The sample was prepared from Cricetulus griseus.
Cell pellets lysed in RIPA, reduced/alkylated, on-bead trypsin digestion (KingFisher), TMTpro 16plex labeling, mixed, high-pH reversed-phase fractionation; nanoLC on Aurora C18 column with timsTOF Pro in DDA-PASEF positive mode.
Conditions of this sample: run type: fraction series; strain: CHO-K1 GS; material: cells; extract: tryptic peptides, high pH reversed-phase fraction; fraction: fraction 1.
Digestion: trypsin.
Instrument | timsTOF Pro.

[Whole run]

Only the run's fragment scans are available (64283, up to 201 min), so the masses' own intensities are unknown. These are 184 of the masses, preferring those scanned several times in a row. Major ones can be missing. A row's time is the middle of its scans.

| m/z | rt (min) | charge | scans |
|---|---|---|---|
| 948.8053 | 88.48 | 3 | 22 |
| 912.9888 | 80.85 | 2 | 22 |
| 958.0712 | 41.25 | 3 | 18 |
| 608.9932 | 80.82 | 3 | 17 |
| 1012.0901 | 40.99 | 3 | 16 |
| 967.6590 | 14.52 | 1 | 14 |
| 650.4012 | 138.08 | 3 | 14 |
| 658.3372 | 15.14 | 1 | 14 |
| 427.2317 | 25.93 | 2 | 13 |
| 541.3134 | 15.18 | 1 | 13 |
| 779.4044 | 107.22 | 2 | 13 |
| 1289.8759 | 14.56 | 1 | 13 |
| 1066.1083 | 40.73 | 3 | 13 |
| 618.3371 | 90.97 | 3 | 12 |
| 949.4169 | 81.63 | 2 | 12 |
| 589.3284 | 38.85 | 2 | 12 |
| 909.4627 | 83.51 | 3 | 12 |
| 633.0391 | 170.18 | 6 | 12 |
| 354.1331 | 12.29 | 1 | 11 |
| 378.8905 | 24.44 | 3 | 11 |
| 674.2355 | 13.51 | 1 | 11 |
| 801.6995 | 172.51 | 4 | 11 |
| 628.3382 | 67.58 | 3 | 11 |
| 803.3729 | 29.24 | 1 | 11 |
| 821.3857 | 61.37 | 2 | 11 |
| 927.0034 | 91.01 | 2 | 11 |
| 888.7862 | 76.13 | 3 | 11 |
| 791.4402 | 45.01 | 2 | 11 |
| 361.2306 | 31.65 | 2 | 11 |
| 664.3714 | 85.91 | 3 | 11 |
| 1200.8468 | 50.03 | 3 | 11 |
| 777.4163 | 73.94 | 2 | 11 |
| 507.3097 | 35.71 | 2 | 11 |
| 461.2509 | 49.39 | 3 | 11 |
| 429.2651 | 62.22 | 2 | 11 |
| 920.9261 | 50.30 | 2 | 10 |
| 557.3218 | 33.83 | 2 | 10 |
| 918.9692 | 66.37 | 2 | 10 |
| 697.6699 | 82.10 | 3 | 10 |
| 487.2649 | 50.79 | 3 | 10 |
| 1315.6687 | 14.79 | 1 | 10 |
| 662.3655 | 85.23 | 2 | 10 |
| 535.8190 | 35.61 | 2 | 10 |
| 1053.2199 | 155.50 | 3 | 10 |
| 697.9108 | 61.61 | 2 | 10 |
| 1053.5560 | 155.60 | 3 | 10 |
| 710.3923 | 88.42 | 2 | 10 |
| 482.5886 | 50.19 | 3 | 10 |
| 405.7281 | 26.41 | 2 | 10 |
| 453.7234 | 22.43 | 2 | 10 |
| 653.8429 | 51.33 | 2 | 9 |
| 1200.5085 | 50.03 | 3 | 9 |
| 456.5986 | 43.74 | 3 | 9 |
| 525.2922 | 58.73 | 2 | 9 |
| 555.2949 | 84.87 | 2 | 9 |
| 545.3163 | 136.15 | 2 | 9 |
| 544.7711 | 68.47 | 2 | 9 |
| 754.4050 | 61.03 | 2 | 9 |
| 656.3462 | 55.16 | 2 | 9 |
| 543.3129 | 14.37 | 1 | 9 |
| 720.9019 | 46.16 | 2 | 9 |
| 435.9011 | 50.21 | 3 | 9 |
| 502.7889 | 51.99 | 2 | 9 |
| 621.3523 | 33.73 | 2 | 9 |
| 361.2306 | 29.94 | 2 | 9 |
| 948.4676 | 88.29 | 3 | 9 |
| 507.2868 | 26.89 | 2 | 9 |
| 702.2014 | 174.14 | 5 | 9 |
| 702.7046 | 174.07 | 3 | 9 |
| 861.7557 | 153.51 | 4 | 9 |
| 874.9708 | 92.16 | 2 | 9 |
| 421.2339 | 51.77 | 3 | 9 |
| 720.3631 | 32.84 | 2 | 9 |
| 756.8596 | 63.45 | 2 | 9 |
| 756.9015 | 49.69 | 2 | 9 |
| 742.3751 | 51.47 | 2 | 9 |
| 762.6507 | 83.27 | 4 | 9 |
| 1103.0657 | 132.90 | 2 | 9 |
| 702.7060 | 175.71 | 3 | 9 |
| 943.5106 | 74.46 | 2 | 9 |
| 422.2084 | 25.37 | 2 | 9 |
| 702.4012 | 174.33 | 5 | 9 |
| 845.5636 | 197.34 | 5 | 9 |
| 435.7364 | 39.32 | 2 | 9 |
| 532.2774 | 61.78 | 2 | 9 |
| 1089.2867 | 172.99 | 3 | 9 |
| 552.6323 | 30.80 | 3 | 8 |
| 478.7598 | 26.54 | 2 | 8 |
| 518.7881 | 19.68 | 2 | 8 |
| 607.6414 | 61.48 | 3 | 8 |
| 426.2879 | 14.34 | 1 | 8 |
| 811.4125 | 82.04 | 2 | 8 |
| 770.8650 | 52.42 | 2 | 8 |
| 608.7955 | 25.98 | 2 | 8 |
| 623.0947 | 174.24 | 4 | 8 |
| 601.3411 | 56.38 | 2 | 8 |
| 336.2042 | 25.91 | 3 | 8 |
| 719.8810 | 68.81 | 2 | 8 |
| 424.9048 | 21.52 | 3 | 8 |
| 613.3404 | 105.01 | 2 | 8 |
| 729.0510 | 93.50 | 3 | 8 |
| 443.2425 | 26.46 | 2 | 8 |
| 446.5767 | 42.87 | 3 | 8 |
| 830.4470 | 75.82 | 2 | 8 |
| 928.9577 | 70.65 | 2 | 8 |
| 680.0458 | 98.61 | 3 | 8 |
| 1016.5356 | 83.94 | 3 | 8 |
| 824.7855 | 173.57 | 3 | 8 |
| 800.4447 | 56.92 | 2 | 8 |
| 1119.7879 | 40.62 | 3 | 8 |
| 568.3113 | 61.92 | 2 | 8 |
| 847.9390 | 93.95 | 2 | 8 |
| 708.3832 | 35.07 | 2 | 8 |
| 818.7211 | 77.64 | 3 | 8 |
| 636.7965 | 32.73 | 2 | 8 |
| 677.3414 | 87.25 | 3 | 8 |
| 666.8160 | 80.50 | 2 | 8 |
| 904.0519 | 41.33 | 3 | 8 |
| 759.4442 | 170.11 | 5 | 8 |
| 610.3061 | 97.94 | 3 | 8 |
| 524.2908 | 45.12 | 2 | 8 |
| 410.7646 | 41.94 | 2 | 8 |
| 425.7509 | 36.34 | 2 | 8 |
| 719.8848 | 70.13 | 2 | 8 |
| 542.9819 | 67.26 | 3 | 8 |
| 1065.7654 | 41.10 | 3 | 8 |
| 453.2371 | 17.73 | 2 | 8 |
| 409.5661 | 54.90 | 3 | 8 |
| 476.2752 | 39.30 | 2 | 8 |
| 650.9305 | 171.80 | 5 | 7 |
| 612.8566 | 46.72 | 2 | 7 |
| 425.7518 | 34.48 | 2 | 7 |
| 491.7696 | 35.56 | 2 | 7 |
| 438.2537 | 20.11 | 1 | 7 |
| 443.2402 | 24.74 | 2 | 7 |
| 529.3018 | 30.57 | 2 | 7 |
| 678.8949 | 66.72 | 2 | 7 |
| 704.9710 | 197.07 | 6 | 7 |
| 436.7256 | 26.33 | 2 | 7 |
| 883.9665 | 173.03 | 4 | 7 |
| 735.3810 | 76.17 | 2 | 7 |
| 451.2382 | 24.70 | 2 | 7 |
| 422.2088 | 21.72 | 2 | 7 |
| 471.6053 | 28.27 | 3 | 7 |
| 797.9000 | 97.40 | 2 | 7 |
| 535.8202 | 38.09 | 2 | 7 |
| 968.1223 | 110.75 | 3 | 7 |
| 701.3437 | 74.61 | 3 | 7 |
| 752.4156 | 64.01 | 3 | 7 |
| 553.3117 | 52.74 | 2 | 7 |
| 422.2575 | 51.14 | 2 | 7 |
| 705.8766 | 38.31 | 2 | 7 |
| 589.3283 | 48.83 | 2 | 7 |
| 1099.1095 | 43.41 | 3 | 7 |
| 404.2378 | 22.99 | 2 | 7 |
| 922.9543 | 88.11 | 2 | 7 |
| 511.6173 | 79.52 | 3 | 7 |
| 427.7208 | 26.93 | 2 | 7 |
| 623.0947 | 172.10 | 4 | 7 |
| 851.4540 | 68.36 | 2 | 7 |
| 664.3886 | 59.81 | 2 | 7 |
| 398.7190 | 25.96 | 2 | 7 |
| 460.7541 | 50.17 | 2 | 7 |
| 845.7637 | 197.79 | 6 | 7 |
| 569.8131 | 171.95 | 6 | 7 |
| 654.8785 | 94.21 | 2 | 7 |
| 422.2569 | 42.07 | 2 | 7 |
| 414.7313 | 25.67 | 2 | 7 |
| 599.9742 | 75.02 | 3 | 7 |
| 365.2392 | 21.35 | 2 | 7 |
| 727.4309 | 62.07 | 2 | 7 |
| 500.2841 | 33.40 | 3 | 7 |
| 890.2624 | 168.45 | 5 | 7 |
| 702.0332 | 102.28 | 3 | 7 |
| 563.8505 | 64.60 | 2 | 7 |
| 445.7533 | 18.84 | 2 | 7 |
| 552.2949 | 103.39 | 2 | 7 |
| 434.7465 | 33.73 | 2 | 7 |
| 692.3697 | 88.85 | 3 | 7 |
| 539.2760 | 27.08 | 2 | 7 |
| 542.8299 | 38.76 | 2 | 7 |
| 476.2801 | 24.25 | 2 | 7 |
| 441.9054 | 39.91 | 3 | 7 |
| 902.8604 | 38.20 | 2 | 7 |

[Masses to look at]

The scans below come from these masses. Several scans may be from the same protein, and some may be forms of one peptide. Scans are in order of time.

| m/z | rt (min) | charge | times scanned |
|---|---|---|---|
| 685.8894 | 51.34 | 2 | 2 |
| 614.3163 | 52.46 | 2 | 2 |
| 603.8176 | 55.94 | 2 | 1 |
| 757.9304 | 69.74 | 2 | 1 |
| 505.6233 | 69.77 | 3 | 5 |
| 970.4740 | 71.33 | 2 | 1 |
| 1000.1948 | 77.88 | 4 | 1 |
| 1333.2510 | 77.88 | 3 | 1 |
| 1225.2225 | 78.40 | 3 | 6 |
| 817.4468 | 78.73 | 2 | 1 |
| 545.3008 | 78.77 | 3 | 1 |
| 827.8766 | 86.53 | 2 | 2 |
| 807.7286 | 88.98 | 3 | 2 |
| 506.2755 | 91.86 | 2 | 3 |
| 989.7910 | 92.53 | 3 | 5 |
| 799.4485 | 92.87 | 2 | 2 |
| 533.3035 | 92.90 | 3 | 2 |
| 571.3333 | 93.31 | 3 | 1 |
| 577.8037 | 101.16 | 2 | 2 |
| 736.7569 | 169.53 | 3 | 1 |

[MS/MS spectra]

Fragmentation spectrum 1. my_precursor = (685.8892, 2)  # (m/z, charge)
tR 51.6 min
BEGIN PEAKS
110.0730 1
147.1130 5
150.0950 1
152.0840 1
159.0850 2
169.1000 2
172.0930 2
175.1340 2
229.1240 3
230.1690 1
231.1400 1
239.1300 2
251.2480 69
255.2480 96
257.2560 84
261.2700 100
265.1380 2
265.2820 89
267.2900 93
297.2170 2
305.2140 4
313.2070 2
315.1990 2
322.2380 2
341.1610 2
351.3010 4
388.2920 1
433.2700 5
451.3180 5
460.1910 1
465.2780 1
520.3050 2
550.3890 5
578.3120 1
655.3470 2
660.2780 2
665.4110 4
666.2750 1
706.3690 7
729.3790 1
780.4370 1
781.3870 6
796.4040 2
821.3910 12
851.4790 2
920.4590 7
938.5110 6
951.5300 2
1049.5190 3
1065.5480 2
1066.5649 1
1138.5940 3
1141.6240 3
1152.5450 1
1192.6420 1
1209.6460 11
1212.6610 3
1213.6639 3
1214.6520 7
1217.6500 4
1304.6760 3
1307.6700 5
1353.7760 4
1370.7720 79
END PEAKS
What each peak is: 451.3180 (y1); 550.3890 (y2); 665.4110 (y3); 780.4370 (y4); 851.4790 (y5); 938.5110 (y6); 433.2700 (b1); 520.3050 (b2); 706.3690 (b4); 821.3910 (b5); 920.4590 (b6); 1370.7720 (precursor); 305.2140 (intact tag)
Possible identities:
1. [+304.2071]-QSADDVK[+304.2071]: 90%

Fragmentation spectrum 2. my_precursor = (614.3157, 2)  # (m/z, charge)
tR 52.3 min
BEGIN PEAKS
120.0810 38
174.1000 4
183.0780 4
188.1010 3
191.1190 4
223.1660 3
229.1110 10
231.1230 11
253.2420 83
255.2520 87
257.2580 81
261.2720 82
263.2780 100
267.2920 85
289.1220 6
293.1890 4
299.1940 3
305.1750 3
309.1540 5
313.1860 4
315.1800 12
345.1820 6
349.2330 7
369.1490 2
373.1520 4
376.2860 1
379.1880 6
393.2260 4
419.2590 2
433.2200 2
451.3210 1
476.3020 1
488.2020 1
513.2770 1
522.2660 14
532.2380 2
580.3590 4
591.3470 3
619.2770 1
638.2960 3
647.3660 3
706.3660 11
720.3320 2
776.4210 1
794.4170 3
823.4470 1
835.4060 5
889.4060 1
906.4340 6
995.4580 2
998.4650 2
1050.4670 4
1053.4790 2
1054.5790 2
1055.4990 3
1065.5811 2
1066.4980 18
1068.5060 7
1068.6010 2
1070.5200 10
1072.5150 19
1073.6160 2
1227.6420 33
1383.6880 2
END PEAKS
What each peak is: 393.2260 (y3); 522.2660 (y4); 419.2590 (b1); 591.3470 (b3); 706.3660 (b4); 835.4060 (b5); 906.4340 (b6); 619.2770 (y5-H2O); 889.4060 (b6-NH3); 120.0810 (F immonium)
Possible identities:
1. [+304.2071]-NTADEAFR: 90%

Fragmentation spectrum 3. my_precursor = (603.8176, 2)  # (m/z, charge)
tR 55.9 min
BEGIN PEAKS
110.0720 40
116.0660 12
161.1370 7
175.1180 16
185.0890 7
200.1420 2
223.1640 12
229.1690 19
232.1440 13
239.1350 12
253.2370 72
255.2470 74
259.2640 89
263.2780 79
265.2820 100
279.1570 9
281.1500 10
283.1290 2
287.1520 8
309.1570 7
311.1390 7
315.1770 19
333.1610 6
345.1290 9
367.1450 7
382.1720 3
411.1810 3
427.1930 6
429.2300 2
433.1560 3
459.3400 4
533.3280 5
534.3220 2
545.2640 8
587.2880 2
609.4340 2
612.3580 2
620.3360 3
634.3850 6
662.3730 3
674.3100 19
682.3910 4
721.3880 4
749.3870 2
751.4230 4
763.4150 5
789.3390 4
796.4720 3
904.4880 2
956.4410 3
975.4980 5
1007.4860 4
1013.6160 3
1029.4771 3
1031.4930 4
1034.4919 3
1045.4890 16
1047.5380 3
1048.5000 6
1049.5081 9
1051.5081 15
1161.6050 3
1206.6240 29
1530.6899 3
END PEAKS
What each peak is: 175.1180 (y1); 232.1440 (y2); 545.2640 (y5); 674.3100 (y6); 789.3390 (y7); 533.3280 (b2); 662.3730 (b3); 763.4150 (b4); 975.4980 (b6); 427.1930 (y4-NH3); 634.3850 (a3); 1206.6240 (precursor)
Possible identities:
1. [+304.2071]-LDETPDGR: 90%

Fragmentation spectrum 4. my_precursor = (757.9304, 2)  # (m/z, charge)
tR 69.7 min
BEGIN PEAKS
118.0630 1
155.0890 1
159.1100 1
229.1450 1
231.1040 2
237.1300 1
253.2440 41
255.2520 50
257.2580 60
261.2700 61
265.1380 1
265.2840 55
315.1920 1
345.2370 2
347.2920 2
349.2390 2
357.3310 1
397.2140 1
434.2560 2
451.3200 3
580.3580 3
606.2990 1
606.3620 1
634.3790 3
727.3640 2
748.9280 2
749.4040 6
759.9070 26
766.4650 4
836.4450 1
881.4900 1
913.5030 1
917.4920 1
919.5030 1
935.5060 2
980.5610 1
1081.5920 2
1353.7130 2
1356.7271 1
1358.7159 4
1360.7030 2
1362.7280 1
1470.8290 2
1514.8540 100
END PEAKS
What each peak is: 451.3200 (y1); 580.3580 (y2); 766.4650 (y4); 881.4900 (y5); 980.5610 (y6); 1081.5920 (y7); 434.2560 (b1); 634.3790 (b3); 749.4040 (b4); 836.4450 (b5); 935.5060 (b6); 917.4920 (b6-H2O); 748.9280 (precursor-H2O²⁺); 1514.8540 (precursor)
Possible identities:
1. [+304.2071]-ETVDSVEK[+304.2071]: 90%

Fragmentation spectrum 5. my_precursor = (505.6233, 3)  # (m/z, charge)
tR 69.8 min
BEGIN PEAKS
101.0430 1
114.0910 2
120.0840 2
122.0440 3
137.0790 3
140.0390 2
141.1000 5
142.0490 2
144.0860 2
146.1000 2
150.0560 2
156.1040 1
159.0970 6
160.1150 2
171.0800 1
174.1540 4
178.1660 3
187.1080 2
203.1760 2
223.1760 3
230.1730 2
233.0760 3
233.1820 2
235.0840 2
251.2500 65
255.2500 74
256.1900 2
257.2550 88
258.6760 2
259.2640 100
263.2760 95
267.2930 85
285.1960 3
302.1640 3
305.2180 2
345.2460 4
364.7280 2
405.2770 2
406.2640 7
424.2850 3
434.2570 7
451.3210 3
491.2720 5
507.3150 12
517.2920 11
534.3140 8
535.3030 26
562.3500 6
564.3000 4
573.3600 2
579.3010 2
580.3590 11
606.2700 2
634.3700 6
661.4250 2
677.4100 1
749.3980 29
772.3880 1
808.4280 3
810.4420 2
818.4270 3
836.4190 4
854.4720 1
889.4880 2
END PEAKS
Same neutral mass as scan 4, at another charge and at about the same time. Shared peaks include that scan's b1, b3, b4, y1 and y2.
What each peak is: 451.3210 (y1); 580.3590 (y2); 434.2570 (b1); 535.3030 (b2); 634.3700 (b3); 749.3980 (b4); 836.4190 (b5); 562.3500 (y2-H2O); 661.4250 (y3-H2O); 517.2920 (b2-H2O); 818.4270 (b5-H2O); 406.2640 (a1); 507.3150 (a2)
Possible identities:
1. [+304.2071]-ETVDSVEK[+304.2071]: 99%

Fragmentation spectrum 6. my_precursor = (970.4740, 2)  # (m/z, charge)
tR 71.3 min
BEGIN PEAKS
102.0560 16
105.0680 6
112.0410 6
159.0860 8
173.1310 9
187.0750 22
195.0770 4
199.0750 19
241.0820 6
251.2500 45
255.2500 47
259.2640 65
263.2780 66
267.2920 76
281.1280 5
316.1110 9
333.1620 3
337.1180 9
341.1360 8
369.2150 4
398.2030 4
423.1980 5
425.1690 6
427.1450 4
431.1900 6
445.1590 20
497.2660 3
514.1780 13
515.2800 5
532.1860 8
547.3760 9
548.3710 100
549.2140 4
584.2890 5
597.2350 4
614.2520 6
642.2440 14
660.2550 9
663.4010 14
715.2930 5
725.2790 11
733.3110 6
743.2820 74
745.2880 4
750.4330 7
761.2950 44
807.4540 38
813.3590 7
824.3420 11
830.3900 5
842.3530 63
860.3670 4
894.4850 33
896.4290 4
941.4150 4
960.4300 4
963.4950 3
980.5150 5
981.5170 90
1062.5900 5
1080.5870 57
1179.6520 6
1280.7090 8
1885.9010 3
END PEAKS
What each peak is: 548.3710 (y2); 663.4010 (y3); 750.4330 (y4); 807.4540 (y5); 894.4850 (y6); 981.5170 (y7); 1080.5870 (y8); 1179.6520 (y9); 1280.7090 (y10); 316.1110 (b3); 445.1590 (b4); 532.1860 (b5); 660.2550 (b6); 761.2950 (b7); 860.3670 (b8); 963.4950 (y7-H2O); 1062.5900 (y8-H2O); 241.0820 (b2-H2O); 427.1450 (b4-H2O); 514.1780 (b5-H2O); 642.2440 (b6-H2O); 743.2820 (b7-H2O); 842.3530 (b8-H2O); 941.4150 (b9-H2O); 102.0560 (a1)
Possible identities:
1. [+42.0106]-SEGESQTVVSSGSDPK[+304.2071]: 99%

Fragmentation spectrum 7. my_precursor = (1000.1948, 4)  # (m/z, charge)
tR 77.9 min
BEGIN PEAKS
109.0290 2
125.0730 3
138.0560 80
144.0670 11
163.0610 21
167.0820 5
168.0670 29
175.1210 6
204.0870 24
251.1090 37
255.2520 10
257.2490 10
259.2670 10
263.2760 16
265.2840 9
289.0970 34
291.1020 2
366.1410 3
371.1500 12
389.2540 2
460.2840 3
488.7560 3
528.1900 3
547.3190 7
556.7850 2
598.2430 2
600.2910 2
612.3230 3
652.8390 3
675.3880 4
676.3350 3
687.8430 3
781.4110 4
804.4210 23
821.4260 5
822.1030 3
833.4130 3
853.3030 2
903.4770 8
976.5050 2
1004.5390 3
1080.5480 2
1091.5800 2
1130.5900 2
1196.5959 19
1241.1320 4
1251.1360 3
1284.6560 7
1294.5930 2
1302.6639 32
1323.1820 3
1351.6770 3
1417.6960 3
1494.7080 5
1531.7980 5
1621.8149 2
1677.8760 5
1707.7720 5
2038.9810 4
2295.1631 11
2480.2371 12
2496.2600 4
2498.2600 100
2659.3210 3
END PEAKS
What each peak is: 175.1210 (y1); 389.2540 (y3); 460.2840 (y4); 547.3190 (y5); 675.3880 (y6); 804.4210 (y7); 903.4770 (y8); 1004.5390 (y9); 1091.5800 (y10); 1302.6639 (y12); 1417.6960 (y13); 1284.6560 (y12-H2O); 976.5050 (b7-NH3); 138.0560 (ox HexNAc fragment); 144.0670 (ox HexNAc fragment); 168.0670 (ox HexNAc-2H2O); 204.0870 (ox HexNAc); 366.1410 (ox HexHexNAc); 528.1900 (ox Hex2HexNAc); 833.4130 (Y1³⁺); 2295.1631 (Y0); 2498.2600 (Y1)
Possible identities:
1. [+304.2071]-VNASTTDPNSTVEQSALTR with an N-glycan of composition HexNAc2Hex8 (+1702.581 Da); the site is not settled: 90%

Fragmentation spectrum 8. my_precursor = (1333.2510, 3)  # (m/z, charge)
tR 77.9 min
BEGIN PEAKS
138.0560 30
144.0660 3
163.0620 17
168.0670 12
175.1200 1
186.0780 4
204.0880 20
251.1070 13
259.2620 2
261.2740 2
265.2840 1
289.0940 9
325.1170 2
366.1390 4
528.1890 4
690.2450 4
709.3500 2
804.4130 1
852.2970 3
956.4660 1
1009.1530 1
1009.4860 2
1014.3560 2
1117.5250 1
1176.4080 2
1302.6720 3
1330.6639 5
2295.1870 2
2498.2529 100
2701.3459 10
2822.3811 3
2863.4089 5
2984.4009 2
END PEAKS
What each peak is: 175.1200 (y1); 804.4130 (y7); 1302.6720 (y12); 709.3500 (y13²⁺); 138.0560 (ox HexNAc fragment); 144.0660 (ox HexNAc fragment); 168.0670 (ox HexNAc-2H2O); 186.0780 (ox HexNAc-H2O); 204.0880 (ox HexNAc); 366.1390 (ox HexHexNAc); 528.1890 (ox Hex2HexNAc); 1009.1530 (Y4³⁺); 2295.1870 (Y0); 2498.2529 (Y1); 2701.3459 (Y2); 2863.4089 (Y3); 1009.4860 (Y4³⁺ 13C)
Possible identities:
1. [+304.2071]-VNASTTDPNSTVEQSALTR with an N-glycan of composition HexNAc2Hex8 (+1702.581 Da); the site is not settled: 90%

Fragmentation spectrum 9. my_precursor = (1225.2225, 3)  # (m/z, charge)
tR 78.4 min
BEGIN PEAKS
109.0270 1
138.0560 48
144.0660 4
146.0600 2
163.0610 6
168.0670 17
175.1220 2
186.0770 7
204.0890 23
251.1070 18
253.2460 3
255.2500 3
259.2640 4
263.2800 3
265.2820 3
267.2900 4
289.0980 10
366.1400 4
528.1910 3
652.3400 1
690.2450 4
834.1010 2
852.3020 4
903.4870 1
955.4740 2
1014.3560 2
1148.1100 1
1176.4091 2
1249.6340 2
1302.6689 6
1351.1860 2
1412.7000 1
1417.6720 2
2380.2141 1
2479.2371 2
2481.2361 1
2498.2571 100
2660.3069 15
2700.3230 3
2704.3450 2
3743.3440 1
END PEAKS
What each peak is: 175.1220 (y1); 903.4870 (y8); 1302.6689 (y12); 1417.6720 (y13); 138.0560 (ox HexNAc fragment); 144.0660 (ox HexNAc fragment); 168.0670 (ox HexNAc-2H2O); 186.0770 (ox HexNAc-H2O); 204.0890 (ox HexNAc); 366.1400 (ox HexHexNAc); 528.1910 (ox Hex2HexNAc); 1148.1100 (Y0²⁺); 1249.6340 (Y1²⁺); 1351.1860 (Y2²⁺); 2498.2571 (Y1)
Possible identities:
1. [+304.2071]-VNASTTDPNSTVEQSALTR with an N-glycan of composition HexNAc2Hex6 (+1378.476 Da) (unlocalised): 90%

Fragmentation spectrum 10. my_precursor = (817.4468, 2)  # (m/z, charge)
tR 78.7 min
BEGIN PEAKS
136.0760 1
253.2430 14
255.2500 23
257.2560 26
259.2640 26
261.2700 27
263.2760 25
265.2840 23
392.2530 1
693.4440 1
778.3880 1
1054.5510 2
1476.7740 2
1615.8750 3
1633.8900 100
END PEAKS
What each peak is: 693.4440 (y3); 392.2530 (b1); 778.3880 (b5); 1054.5510 (b7); 1633.8900 (precursor); 136.0760 (Y immonium)
Possible identities:
1. [+304.2071]-SGEAEYIEK[+304.2071]: 85%

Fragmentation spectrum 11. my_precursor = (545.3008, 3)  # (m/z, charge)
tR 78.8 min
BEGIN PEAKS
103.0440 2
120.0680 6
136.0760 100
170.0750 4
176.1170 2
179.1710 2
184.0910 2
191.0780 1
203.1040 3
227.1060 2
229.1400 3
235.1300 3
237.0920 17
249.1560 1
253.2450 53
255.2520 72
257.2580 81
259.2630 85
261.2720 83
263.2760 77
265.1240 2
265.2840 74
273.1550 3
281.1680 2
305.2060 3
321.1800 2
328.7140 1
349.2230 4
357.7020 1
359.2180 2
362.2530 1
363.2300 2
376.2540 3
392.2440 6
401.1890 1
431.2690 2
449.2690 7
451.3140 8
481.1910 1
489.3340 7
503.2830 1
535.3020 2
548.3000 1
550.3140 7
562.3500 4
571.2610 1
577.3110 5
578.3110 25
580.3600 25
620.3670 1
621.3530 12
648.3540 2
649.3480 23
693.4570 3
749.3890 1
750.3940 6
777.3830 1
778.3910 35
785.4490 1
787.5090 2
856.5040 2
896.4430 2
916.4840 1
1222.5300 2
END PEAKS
The same neutral mass as scan 10, in a different charge state and at about the same time. Recurring here: scan 10's b1, b5 and y3.
What each peak is: 451.3140 (y1); 580.3600 (y2); 693.4570 (y3); 856.5040 (y4); 392.2440 (b1); 449.2690 (b2); 578.3110 (b3); 649.3480 (b4); 778.3910 (b5); 562.3500 (y2-H2O); 550.3140 (a3); 621.3530 (a4); 750.3940 (a5); 136.0760 (Y immonium)
Possible identities:
1. [+304.2071]-SGEAEYIEK[+304.2071]: 99%

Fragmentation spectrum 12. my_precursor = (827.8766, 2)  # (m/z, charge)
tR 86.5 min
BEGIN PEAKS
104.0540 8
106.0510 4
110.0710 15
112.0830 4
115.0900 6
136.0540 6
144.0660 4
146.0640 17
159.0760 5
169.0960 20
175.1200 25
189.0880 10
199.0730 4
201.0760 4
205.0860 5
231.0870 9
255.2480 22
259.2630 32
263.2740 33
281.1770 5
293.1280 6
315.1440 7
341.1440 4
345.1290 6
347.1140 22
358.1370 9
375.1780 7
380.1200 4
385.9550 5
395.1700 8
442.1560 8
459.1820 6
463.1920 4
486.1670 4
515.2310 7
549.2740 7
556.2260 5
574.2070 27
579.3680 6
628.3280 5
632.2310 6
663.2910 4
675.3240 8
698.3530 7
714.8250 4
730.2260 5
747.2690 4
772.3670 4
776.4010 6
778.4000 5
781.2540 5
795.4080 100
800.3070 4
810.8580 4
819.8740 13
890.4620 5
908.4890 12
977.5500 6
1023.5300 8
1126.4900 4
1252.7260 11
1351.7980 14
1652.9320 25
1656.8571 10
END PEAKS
What each peak is: 175.1200 (y1); 698.3530 (y6); 795.4080 (y7); 908.4890 (y8); 1023.5300 (y9); 632.2310 (b5); 747.2690 (b6); 675.3240 (y12-NH3²⁺); 486.1670 (b4-H2O); 730.2260 (b6-NH3); 146.0640 (a1); 358.1370 (internal NQD); 459.1820 (internal DTNQ); 104.0540 (M immonium); 110.0710 (H immonium)
Possible identities:
1. [+42.0106]-MDTNQDLPAIDSHR: 90%

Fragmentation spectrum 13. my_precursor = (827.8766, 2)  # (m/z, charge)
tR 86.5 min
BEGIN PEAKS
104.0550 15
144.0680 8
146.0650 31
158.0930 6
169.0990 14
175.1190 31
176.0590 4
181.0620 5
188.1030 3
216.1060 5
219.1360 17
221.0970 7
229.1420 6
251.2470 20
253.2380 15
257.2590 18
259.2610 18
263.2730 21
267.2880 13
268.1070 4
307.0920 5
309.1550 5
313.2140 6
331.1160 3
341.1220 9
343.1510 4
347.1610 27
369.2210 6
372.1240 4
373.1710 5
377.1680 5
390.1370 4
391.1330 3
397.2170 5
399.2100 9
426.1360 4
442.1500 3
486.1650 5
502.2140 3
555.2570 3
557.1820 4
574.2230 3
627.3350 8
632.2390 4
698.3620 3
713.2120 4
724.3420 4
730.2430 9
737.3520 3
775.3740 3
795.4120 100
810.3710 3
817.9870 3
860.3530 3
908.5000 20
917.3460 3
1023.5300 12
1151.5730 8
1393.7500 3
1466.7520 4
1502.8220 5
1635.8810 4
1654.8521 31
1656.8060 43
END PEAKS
Same precursor as scan 12 and at about the same time. The peaks in common include that scan's b5, y1, y6, y7, y8 and y9.
What each peak is: 175.1190 (y1); 399.2100 (y3); 627.3350 (y5); 698.3620 (y6); 795.4120 (y7); 908.5000 (y8); 1023.5300 (y9); 1151.5730 (y10); 390.1370 (b3); 632.2390 (b5); 860.3530 (b7); 158.0930 (y1-NH3); 372.1240 (b3-H2O); 486.1650 (b4-H2O); 730.2430 (b6-NH3); 146.0650 (a1); 104.0550 (M immonium)
Possible identities:
1. [+42.0106]-MDTNQDLPAIDSHR: 99%

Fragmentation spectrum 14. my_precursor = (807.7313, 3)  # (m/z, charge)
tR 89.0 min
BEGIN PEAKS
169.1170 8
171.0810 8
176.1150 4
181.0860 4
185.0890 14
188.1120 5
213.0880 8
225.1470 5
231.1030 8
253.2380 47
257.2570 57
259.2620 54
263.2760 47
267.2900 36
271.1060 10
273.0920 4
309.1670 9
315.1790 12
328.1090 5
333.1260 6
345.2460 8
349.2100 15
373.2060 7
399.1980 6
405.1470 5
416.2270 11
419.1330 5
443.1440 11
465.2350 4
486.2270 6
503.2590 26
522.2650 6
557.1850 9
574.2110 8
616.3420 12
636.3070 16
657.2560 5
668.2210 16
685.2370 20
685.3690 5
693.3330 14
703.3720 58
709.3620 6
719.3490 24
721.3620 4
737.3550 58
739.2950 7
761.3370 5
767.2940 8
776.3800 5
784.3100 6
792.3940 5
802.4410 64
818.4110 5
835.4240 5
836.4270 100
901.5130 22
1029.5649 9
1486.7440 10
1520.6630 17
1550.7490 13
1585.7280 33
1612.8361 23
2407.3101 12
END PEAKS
What each peak is: 416.2270 (y4); 503.2590 (y5); 616.3420 (y6); 703.3720 (y7); 802.4410 (y8); 901.5130 (y9); 1029.5649 (y10); 1585.7280 (y15); 522.2650 (b2); 636.3070 (b3); 737.3550 (b4); 836.4270 (b5); 1520.6630 (b11); 399.1980 (y4-NH3); 486.2270 (y5-NH3); 685.3690 (y7-H2O); 719.3490 (b4-H2O); 818.4110 (b5-H2O); 709.3620 (a4); 213.0880 (internal PD); 443.1440 (internal PDDD); 557.1850 (internal PDDDN); 685.2370 (internal PDDDNQ)
Possible identities:
1. [+304.2071]-C[+57.0215]GNTVPDDDNQVVSLSPGSR: 90%

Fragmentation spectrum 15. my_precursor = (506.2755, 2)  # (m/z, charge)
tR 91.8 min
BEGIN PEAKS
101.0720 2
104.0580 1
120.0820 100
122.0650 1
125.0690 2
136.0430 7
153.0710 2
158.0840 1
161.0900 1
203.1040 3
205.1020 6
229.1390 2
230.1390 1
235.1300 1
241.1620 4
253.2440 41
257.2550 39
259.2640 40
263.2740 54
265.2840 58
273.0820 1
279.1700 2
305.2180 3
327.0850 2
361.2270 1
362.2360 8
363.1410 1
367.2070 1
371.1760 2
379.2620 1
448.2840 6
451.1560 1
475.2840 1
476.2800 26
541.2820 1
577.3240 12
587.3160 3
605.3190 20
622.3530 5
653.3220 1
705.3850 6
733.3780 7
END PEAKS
What each peak is: none made
Possible identities: unknown

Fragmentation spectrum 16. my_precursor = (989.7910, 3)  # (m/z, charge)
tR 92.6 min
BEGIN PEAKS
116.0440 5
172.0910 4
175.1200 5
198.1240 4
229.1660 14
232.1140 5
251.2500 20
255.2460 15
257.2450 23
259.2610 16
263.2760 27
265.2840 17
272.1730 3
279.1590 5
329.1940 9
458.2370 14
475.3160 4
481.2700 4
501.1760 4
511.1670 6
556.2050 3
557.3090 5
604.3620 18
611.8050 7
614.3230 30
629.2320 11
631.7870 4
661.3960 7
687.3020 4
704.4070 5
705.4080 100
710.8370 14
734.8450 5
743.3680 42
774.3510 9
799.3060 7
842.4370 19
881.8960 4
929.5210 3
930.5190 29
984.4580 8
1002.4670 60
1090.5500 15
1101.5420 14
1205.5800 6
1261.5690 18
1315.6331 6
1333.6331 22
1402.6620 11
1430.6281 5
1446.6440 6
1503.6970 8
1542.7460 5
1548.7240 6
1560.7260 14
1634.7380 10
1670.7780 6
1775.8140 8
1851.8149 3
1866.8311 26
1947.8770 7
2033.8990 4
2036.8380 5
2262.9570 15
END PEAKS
What each peak is: 175.1200 (y1); 272.1730 (y2); 329.1940 (y3); 458.2370 (y4); 557.3090 (y5); 279.1590 (y5²⁺); 614.3230 (y6); 743.3680 (y7); 842.4370 (y8); 1002.4670 (y9); 1101.5420 (y10); 1261.5690 (y11); 1446.6440 (y13); 774.3510 (y14²⁺); 1634.7380 (y15); 881.8960 (y16²⁺); 2262.9570 (y20); 475.3160 (b2); 604.3620 (b3); 705.4080 (b4); 930.5190 (b6); 1090.5500 (b7); 1205.5800 (b8); 1333.6331 (b9); 1866.8311 (b14); 984.4580 (y9-H2O); 1315.6331 (b9-H2O); 1402.6620 (b10-H2O); 1503.6970 (b11-H2O); 1560.7260 (b12-H2O); 1947.8770 (b15-H2O); 501.1760 (internal PQC[+57.0215]D); 629.2320 (internal PQC[+57.0215]DQ)
Possible identities:
1. [+304.2071]-GIETPQC[+57.0215]DQSTGQC[+57.0215]VC[+57.0215]VEGVEGPR: 99%

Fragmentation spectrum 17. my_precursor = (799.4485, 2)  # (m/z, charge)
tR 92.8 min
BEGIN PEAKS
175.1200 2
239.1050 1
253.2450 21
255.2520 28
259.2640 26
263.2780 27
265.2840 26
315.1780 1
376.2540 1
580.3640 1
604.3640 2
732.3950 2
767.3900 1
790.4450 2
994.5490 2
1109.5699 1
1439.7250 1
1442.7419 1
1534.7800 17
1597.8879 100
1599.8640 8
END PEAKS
What each peak is: 580.3640 (y2); 994.5490 (y6); 1109.5699 (y7); 376.2540 (b1); 604.3640 (b3); 790.4450 (precursor-H2O²⁺)
Possible identities:
1. [+304.2071]-ALDGELDEK[+304.2071]: 90%

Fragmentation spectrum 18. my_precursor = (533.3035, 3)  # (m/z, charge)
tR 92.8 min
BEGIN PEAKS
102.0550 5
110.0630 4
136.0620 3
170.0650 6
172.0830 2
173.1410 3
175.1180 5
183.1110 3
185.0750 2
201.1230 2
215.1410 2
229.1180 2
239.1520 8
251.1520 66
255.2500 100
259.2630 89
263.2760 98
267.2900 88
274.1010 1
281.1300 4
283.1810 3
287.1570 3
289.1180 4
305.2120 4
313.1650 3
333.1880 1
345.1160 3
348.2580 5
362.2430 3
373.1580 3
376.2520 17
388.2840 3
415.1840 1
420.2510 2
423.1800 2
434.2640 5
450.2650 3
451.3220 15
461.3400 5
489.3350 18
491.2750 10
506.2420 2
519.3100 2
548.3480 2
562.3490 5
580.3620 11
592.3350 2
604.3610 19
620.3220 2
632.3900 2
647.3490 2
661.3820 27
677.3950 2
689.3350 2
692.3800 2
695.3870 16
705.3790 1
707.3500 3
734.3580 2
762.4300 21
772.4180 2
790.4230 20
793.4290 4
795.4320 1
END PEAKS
The same neutral mass as scan 17, at another charge and at about the same time. Shared peaks include that scan's b1, b3 and y2.
What each peak is: 451.3220 (y1); 580.3620 (y2); 695.3870 (y3); 376.2520 (b1); 489.3350 (b2); 604.3610 (b3); 661.3820 (b4); 790.4230 (b5); 562.3490 (y2-H2O); 772.4180 (b5-H2O); 348.2580 (a1); 461.3400 (a2); 762.4300 (a5); 415.1840 (internal LDGE); 102.0550 (E immonium); 305.2120 (intact tag)
Possible identities:
1. [+304.2071]-ALDGELDEK[+304.2071]: 99%

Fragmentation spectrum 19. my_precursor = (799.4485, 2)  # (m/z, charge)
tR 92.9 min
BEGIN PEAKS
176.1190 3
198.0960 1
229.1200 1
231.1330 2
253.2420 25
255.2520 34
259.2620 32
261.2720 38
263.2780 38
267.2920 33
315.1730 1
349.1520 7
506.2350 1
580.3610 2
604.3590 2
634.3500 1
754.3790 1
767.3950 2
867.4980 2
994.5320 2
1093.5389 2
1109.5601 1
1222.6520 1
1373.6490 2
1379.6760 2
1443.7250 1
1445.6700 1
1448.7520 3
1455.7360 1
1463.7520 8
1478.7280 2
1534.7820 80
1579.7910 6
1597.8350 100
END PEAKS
The same precursor as scan 17 and at about the same time. The peaks in common include that scan's b3, y2, y6 and y7.
What each peak is: 580.3610 (y2); 994.5320 (y6); 1109.5601 (y7); 1222.6520 (y8); 604.3590 (b3)
Possible identities:
1. [+304.2071]-ALDGELDEK[+304.2071]: 90%

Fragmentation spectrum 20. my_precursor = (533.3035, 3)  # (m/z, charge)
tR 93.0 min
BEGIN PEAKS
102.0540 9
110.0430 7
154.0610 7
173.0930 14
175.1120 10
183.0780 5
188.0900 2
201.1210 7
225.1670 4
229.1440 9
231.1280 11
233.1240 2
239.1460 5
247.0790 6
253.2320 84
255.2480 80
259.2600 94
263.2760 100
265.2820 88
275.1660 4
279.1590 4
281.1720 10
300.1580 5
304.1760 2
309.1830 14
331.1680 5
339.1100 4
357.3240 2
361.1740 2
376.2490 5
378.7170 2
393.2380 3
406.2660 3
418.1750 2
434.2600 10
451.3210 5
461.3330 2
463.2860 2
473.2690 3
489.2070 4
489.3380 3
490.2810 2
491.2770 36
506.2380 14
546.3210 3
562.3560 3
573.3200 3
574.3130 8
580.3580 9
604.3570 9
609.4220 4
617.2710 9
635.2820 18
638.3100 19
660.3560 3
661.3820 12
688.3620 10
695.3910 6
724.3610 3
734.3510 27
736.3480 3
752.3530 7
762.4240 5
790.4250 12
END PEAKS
The same precursor as scan 18 and at about the same time. Recurring here: that scan's b1, b2, b3, b4, b5, y1, y2 and y3.
What each peak is: 451.3210 (y1); 580.3580 (y2); 695.3910 (y3); 376.2490 (b1); 489.3380 (b2); 604.3570 (b3); 661.3820 (b4); 790.4250 (b5); 562.3560 (y2-H2O); 461.3330 (a2); 102.0540 (E immonium)
Possible identities:
1. [+304.2071]-ALDGELDEK[+304.2071]: 90%
Likely interfering peptide: [+304.2071]-EGM[+15.9949]NIVEAMER, 3+, precursor 533.60. Ions: 491.2770 (b2); 506.2380 (y4); 635.2820 (y5); 638.3100 (b3); 734.3510 (y6); 752.3530 (b4)

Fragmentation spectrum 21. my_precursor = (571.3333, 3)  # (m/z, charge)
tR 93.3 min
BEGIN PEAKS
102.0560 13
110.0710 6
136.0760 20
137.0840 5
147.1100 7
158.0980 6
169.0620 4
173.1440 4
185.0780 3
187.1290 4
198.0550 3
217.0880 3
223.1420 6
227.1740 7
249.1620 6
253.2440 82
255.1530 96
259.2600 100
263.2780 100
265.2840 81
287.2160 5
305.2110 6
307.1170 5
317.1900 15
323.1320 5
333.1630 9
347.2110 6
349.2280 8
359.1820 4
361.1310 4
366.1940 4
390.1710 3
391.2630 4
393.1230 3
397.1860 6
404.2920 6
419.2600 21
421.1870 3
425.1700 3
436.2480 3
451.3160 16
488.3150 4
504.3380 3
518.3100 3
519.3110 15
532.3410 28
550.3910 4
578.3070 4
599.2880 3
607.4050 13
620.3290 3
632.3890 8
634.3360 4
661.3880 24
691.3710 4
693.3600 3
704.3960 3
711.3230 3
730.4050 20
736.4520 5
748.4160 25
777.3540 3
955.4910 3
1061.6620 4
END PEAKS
What each peak is: 451.3160 (y1); 550.3910 (y2); 607.4050 (y3); 736.4520 (y4); 419.2600 (b1); 532.3410 (b2); 661.3880 (b3); 748.4160 (b4); 730.4050 (b4-H2O); 391.2630 (a1); 504.3380 (a2); 102.0560 (E immonium)
Possible identities:
1. [+304.2071]-NIESVEEGVK[+304.2071]: 90%

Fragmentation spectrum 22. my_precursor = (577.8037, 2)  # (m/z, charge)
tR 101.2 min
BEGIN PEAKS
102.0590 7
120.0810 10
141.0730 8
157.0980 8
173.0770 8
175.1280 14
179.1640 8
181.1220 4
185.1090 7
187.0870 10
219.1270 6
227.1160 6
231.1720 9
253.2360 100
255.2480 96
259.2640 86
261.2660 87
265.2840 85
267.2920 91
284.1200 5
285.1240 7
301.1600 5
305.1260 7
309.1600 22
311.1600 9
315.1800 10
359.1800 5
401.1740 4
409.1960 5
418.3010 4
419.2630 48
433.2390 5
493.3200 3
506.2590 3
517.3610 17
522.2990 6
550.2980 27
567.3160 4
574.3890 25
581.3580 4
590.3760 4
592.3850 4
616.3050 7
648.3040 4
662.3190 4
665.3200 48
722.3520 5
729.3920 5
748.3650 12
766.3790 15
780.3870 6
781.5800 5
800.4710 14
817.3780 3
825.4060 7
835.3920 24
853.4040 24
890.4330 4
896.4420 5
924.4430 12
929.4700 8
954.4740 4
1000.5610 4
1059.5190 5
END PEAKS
What each peak is: 231.1720 (y2); 419.2630 (b1); 550.2980 (b2); 665.3200 (b3); 766.3790 (b4); 853.4040 (b5); 924.4430 (b6); 648.3040 (b3-NH3); 748.3650 (b4-H2O); 835.3920 (b5-H2O); 522.2990 (a2); 825.4060 (a5); 896.4420 (a6)
Possible identities:
1. [+304.2071]-NMDTSAVL: 99%

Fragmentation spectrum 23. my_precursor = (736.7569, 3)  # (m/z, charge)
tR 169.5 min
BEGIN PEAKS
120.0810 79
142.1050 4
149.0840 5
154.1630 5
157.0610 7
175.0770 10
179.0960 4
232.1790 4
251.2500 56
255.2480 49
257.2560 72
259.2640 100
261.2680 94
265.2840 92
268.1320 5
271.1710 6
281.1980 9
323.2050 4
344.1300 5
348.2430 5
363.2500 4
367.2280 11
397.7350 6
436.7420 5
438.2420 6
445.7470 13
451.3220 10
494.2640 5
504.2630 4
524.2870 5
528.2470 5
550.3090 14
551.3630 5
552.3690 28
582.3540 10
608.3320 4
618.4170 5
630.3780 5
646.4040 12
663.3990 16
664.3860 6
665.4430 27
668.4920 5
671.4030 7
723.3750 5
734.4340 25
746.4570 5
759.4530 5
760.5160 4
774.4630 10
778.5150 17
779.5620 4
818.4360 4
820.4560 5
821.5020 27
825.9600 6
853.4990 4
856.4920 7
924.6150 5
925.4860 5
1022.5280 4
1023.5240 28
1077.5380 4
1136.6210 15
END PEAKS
What each peak is: 451.3220 (y1); 552.3690 (y2); 665.4430 (y3); 550.3090 (b3); 663.3990 (b4); 734.4340 (b5); 1023.5240 (b8); 1136.6210 (b9); 760.5160 (y4-H2O); 120.0810 (F immonium)
Possible identities:
1. [+304.2071]-ASSLASSDIFFLITK[+304.2071]: 90%

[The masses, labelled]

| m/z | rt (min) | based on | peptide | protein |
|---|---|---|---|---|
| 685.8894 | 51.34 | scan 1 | [+304.2071]-QSADDVK[+304.2071] | Laminin subunit beta-1 (A0A061I094) |
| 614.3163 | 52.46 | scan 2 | [+304.2071]-NTADEAFR | Gpam |
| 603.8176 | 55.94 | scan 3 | [+304.2071]-LDETPDGR | Gpam |
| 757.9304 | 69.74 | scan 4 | [+304.2071]-ETVDSVEK[+304.2071] | Laminin subunit beta-1 (A0A061I094) |
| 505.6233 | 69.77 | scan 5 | [+304.2071]-ETVDSVEK[+304.2071] | Laminin subunit beta-1 (A0A061I094) |
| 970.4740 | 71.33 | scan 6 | [+42.0106]-SEGESQTVVSSGSDPK[+304.2071] | Nrbp1 |
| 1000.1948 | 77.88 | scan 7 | [+304.2071]-VNASTTDPNSTVEQSALTR and an N-glycan of composition HexNAc2Hex8 (+1702.581 Da), position not fixed by the fragments | Laminin subunit beta-1 (A0A061I094) |
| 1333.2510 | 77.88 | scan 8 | [+304.2071]-VNASTTDPNSTVEQSALTR with an N-glycan of composition HexNAc2Hex8 (+1702.581 Da) (unlocalised) | Laminin subunit beta-1 (A0A061I094) |
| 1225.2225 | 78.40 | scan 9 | [+304.2071]-VNASTTDPNSTVEQSALTR plus an N-glycan of composition HexNAc2Hex6 (+1378.476 Da), site not determined | Laminin subunit beta-1 (A0A061I094) |
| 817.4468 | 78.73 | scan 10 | [+304.2071]-SGEAEYIEK[+304.2071] | Laminin subunit beta-1 (A0A061I094) |
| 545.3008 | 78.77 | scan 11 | [+304.2071]-SGEAEYIEK[+304.2071] | Laminin subunit beta-1 (A0A061I094) |
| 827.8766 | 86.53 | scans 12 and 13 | [+42.0106]-MDTNQDLPAIDSHR | Vill |
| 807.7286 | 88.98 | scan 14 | [+304.2071]-C[+57.0215]GNTVPDDDNQVVSLSPGSR | Laminin subunit beta-1 (A0A061I094) |
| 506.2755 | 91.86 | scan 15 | unknown | - |
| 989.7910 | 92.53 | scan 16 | [+304.2071]-GIETPQC[+57.0215]DQSTGQC[+57.0215]VC[+57.0215]VEGVEGPR | Laminin subunit beta-1 (A0A061I094) |
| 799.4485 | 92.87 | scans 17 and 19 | [+304.2071]-ALDGELDEK[+304.2071] | Laminin subunit beta-1 (A0A061I094) |
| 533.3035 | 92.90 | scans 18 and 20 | [+304.2071]-ALDGELDEK[+304.2071] | Laminin subunit beta-1 (A0A061I094) |
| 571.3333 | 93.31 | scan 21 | [+304.2071]-NIESVEEGVK[+304.2071] | Nrbp1 |
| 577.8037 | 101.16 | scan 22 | [+304.2071]-NMDTSAVL | Nrbp1 |
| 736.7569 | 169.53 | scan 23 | [+304.2071]-ASSLASSDIFFLITK[+304.2071] | Vill |

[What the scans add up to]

- Scans 1, 4, 5, 7, 8, 9, 10, 11, 14, 16, 17, 18, 19 and 20: 7 peptides of Laminin subunit beta-1 (H671_5g13632, A0A061I094). These scans cover residues 717-736, 1212-1235, 1292-1299, 1409-1427, 1740-1748, 1755-1761 and 1763-1771 of its 1860 residues.
- Scans 2 and 3: 2 peptides of Glycerol-3-phosphate acyltransferase 1, mitochondrial (Gpam, A0A8C2MXE3). These scans cover residues 280-287 and 453-460 of its 827 residues.
- Scans 6, 21 and 22: 3 peptides of Nuclear receptor-binding protein (Nrbp1, A0A8C2LAY6). These scans cover residues 2-17, 367-374 and 458-467 of its 543 residues.
- Scans 12, 13 and 23: 2 peptides of Villin-like (Vill, A0A8C2QML3). These scans cover residues 1-14 and 530-544 of its 859 residues.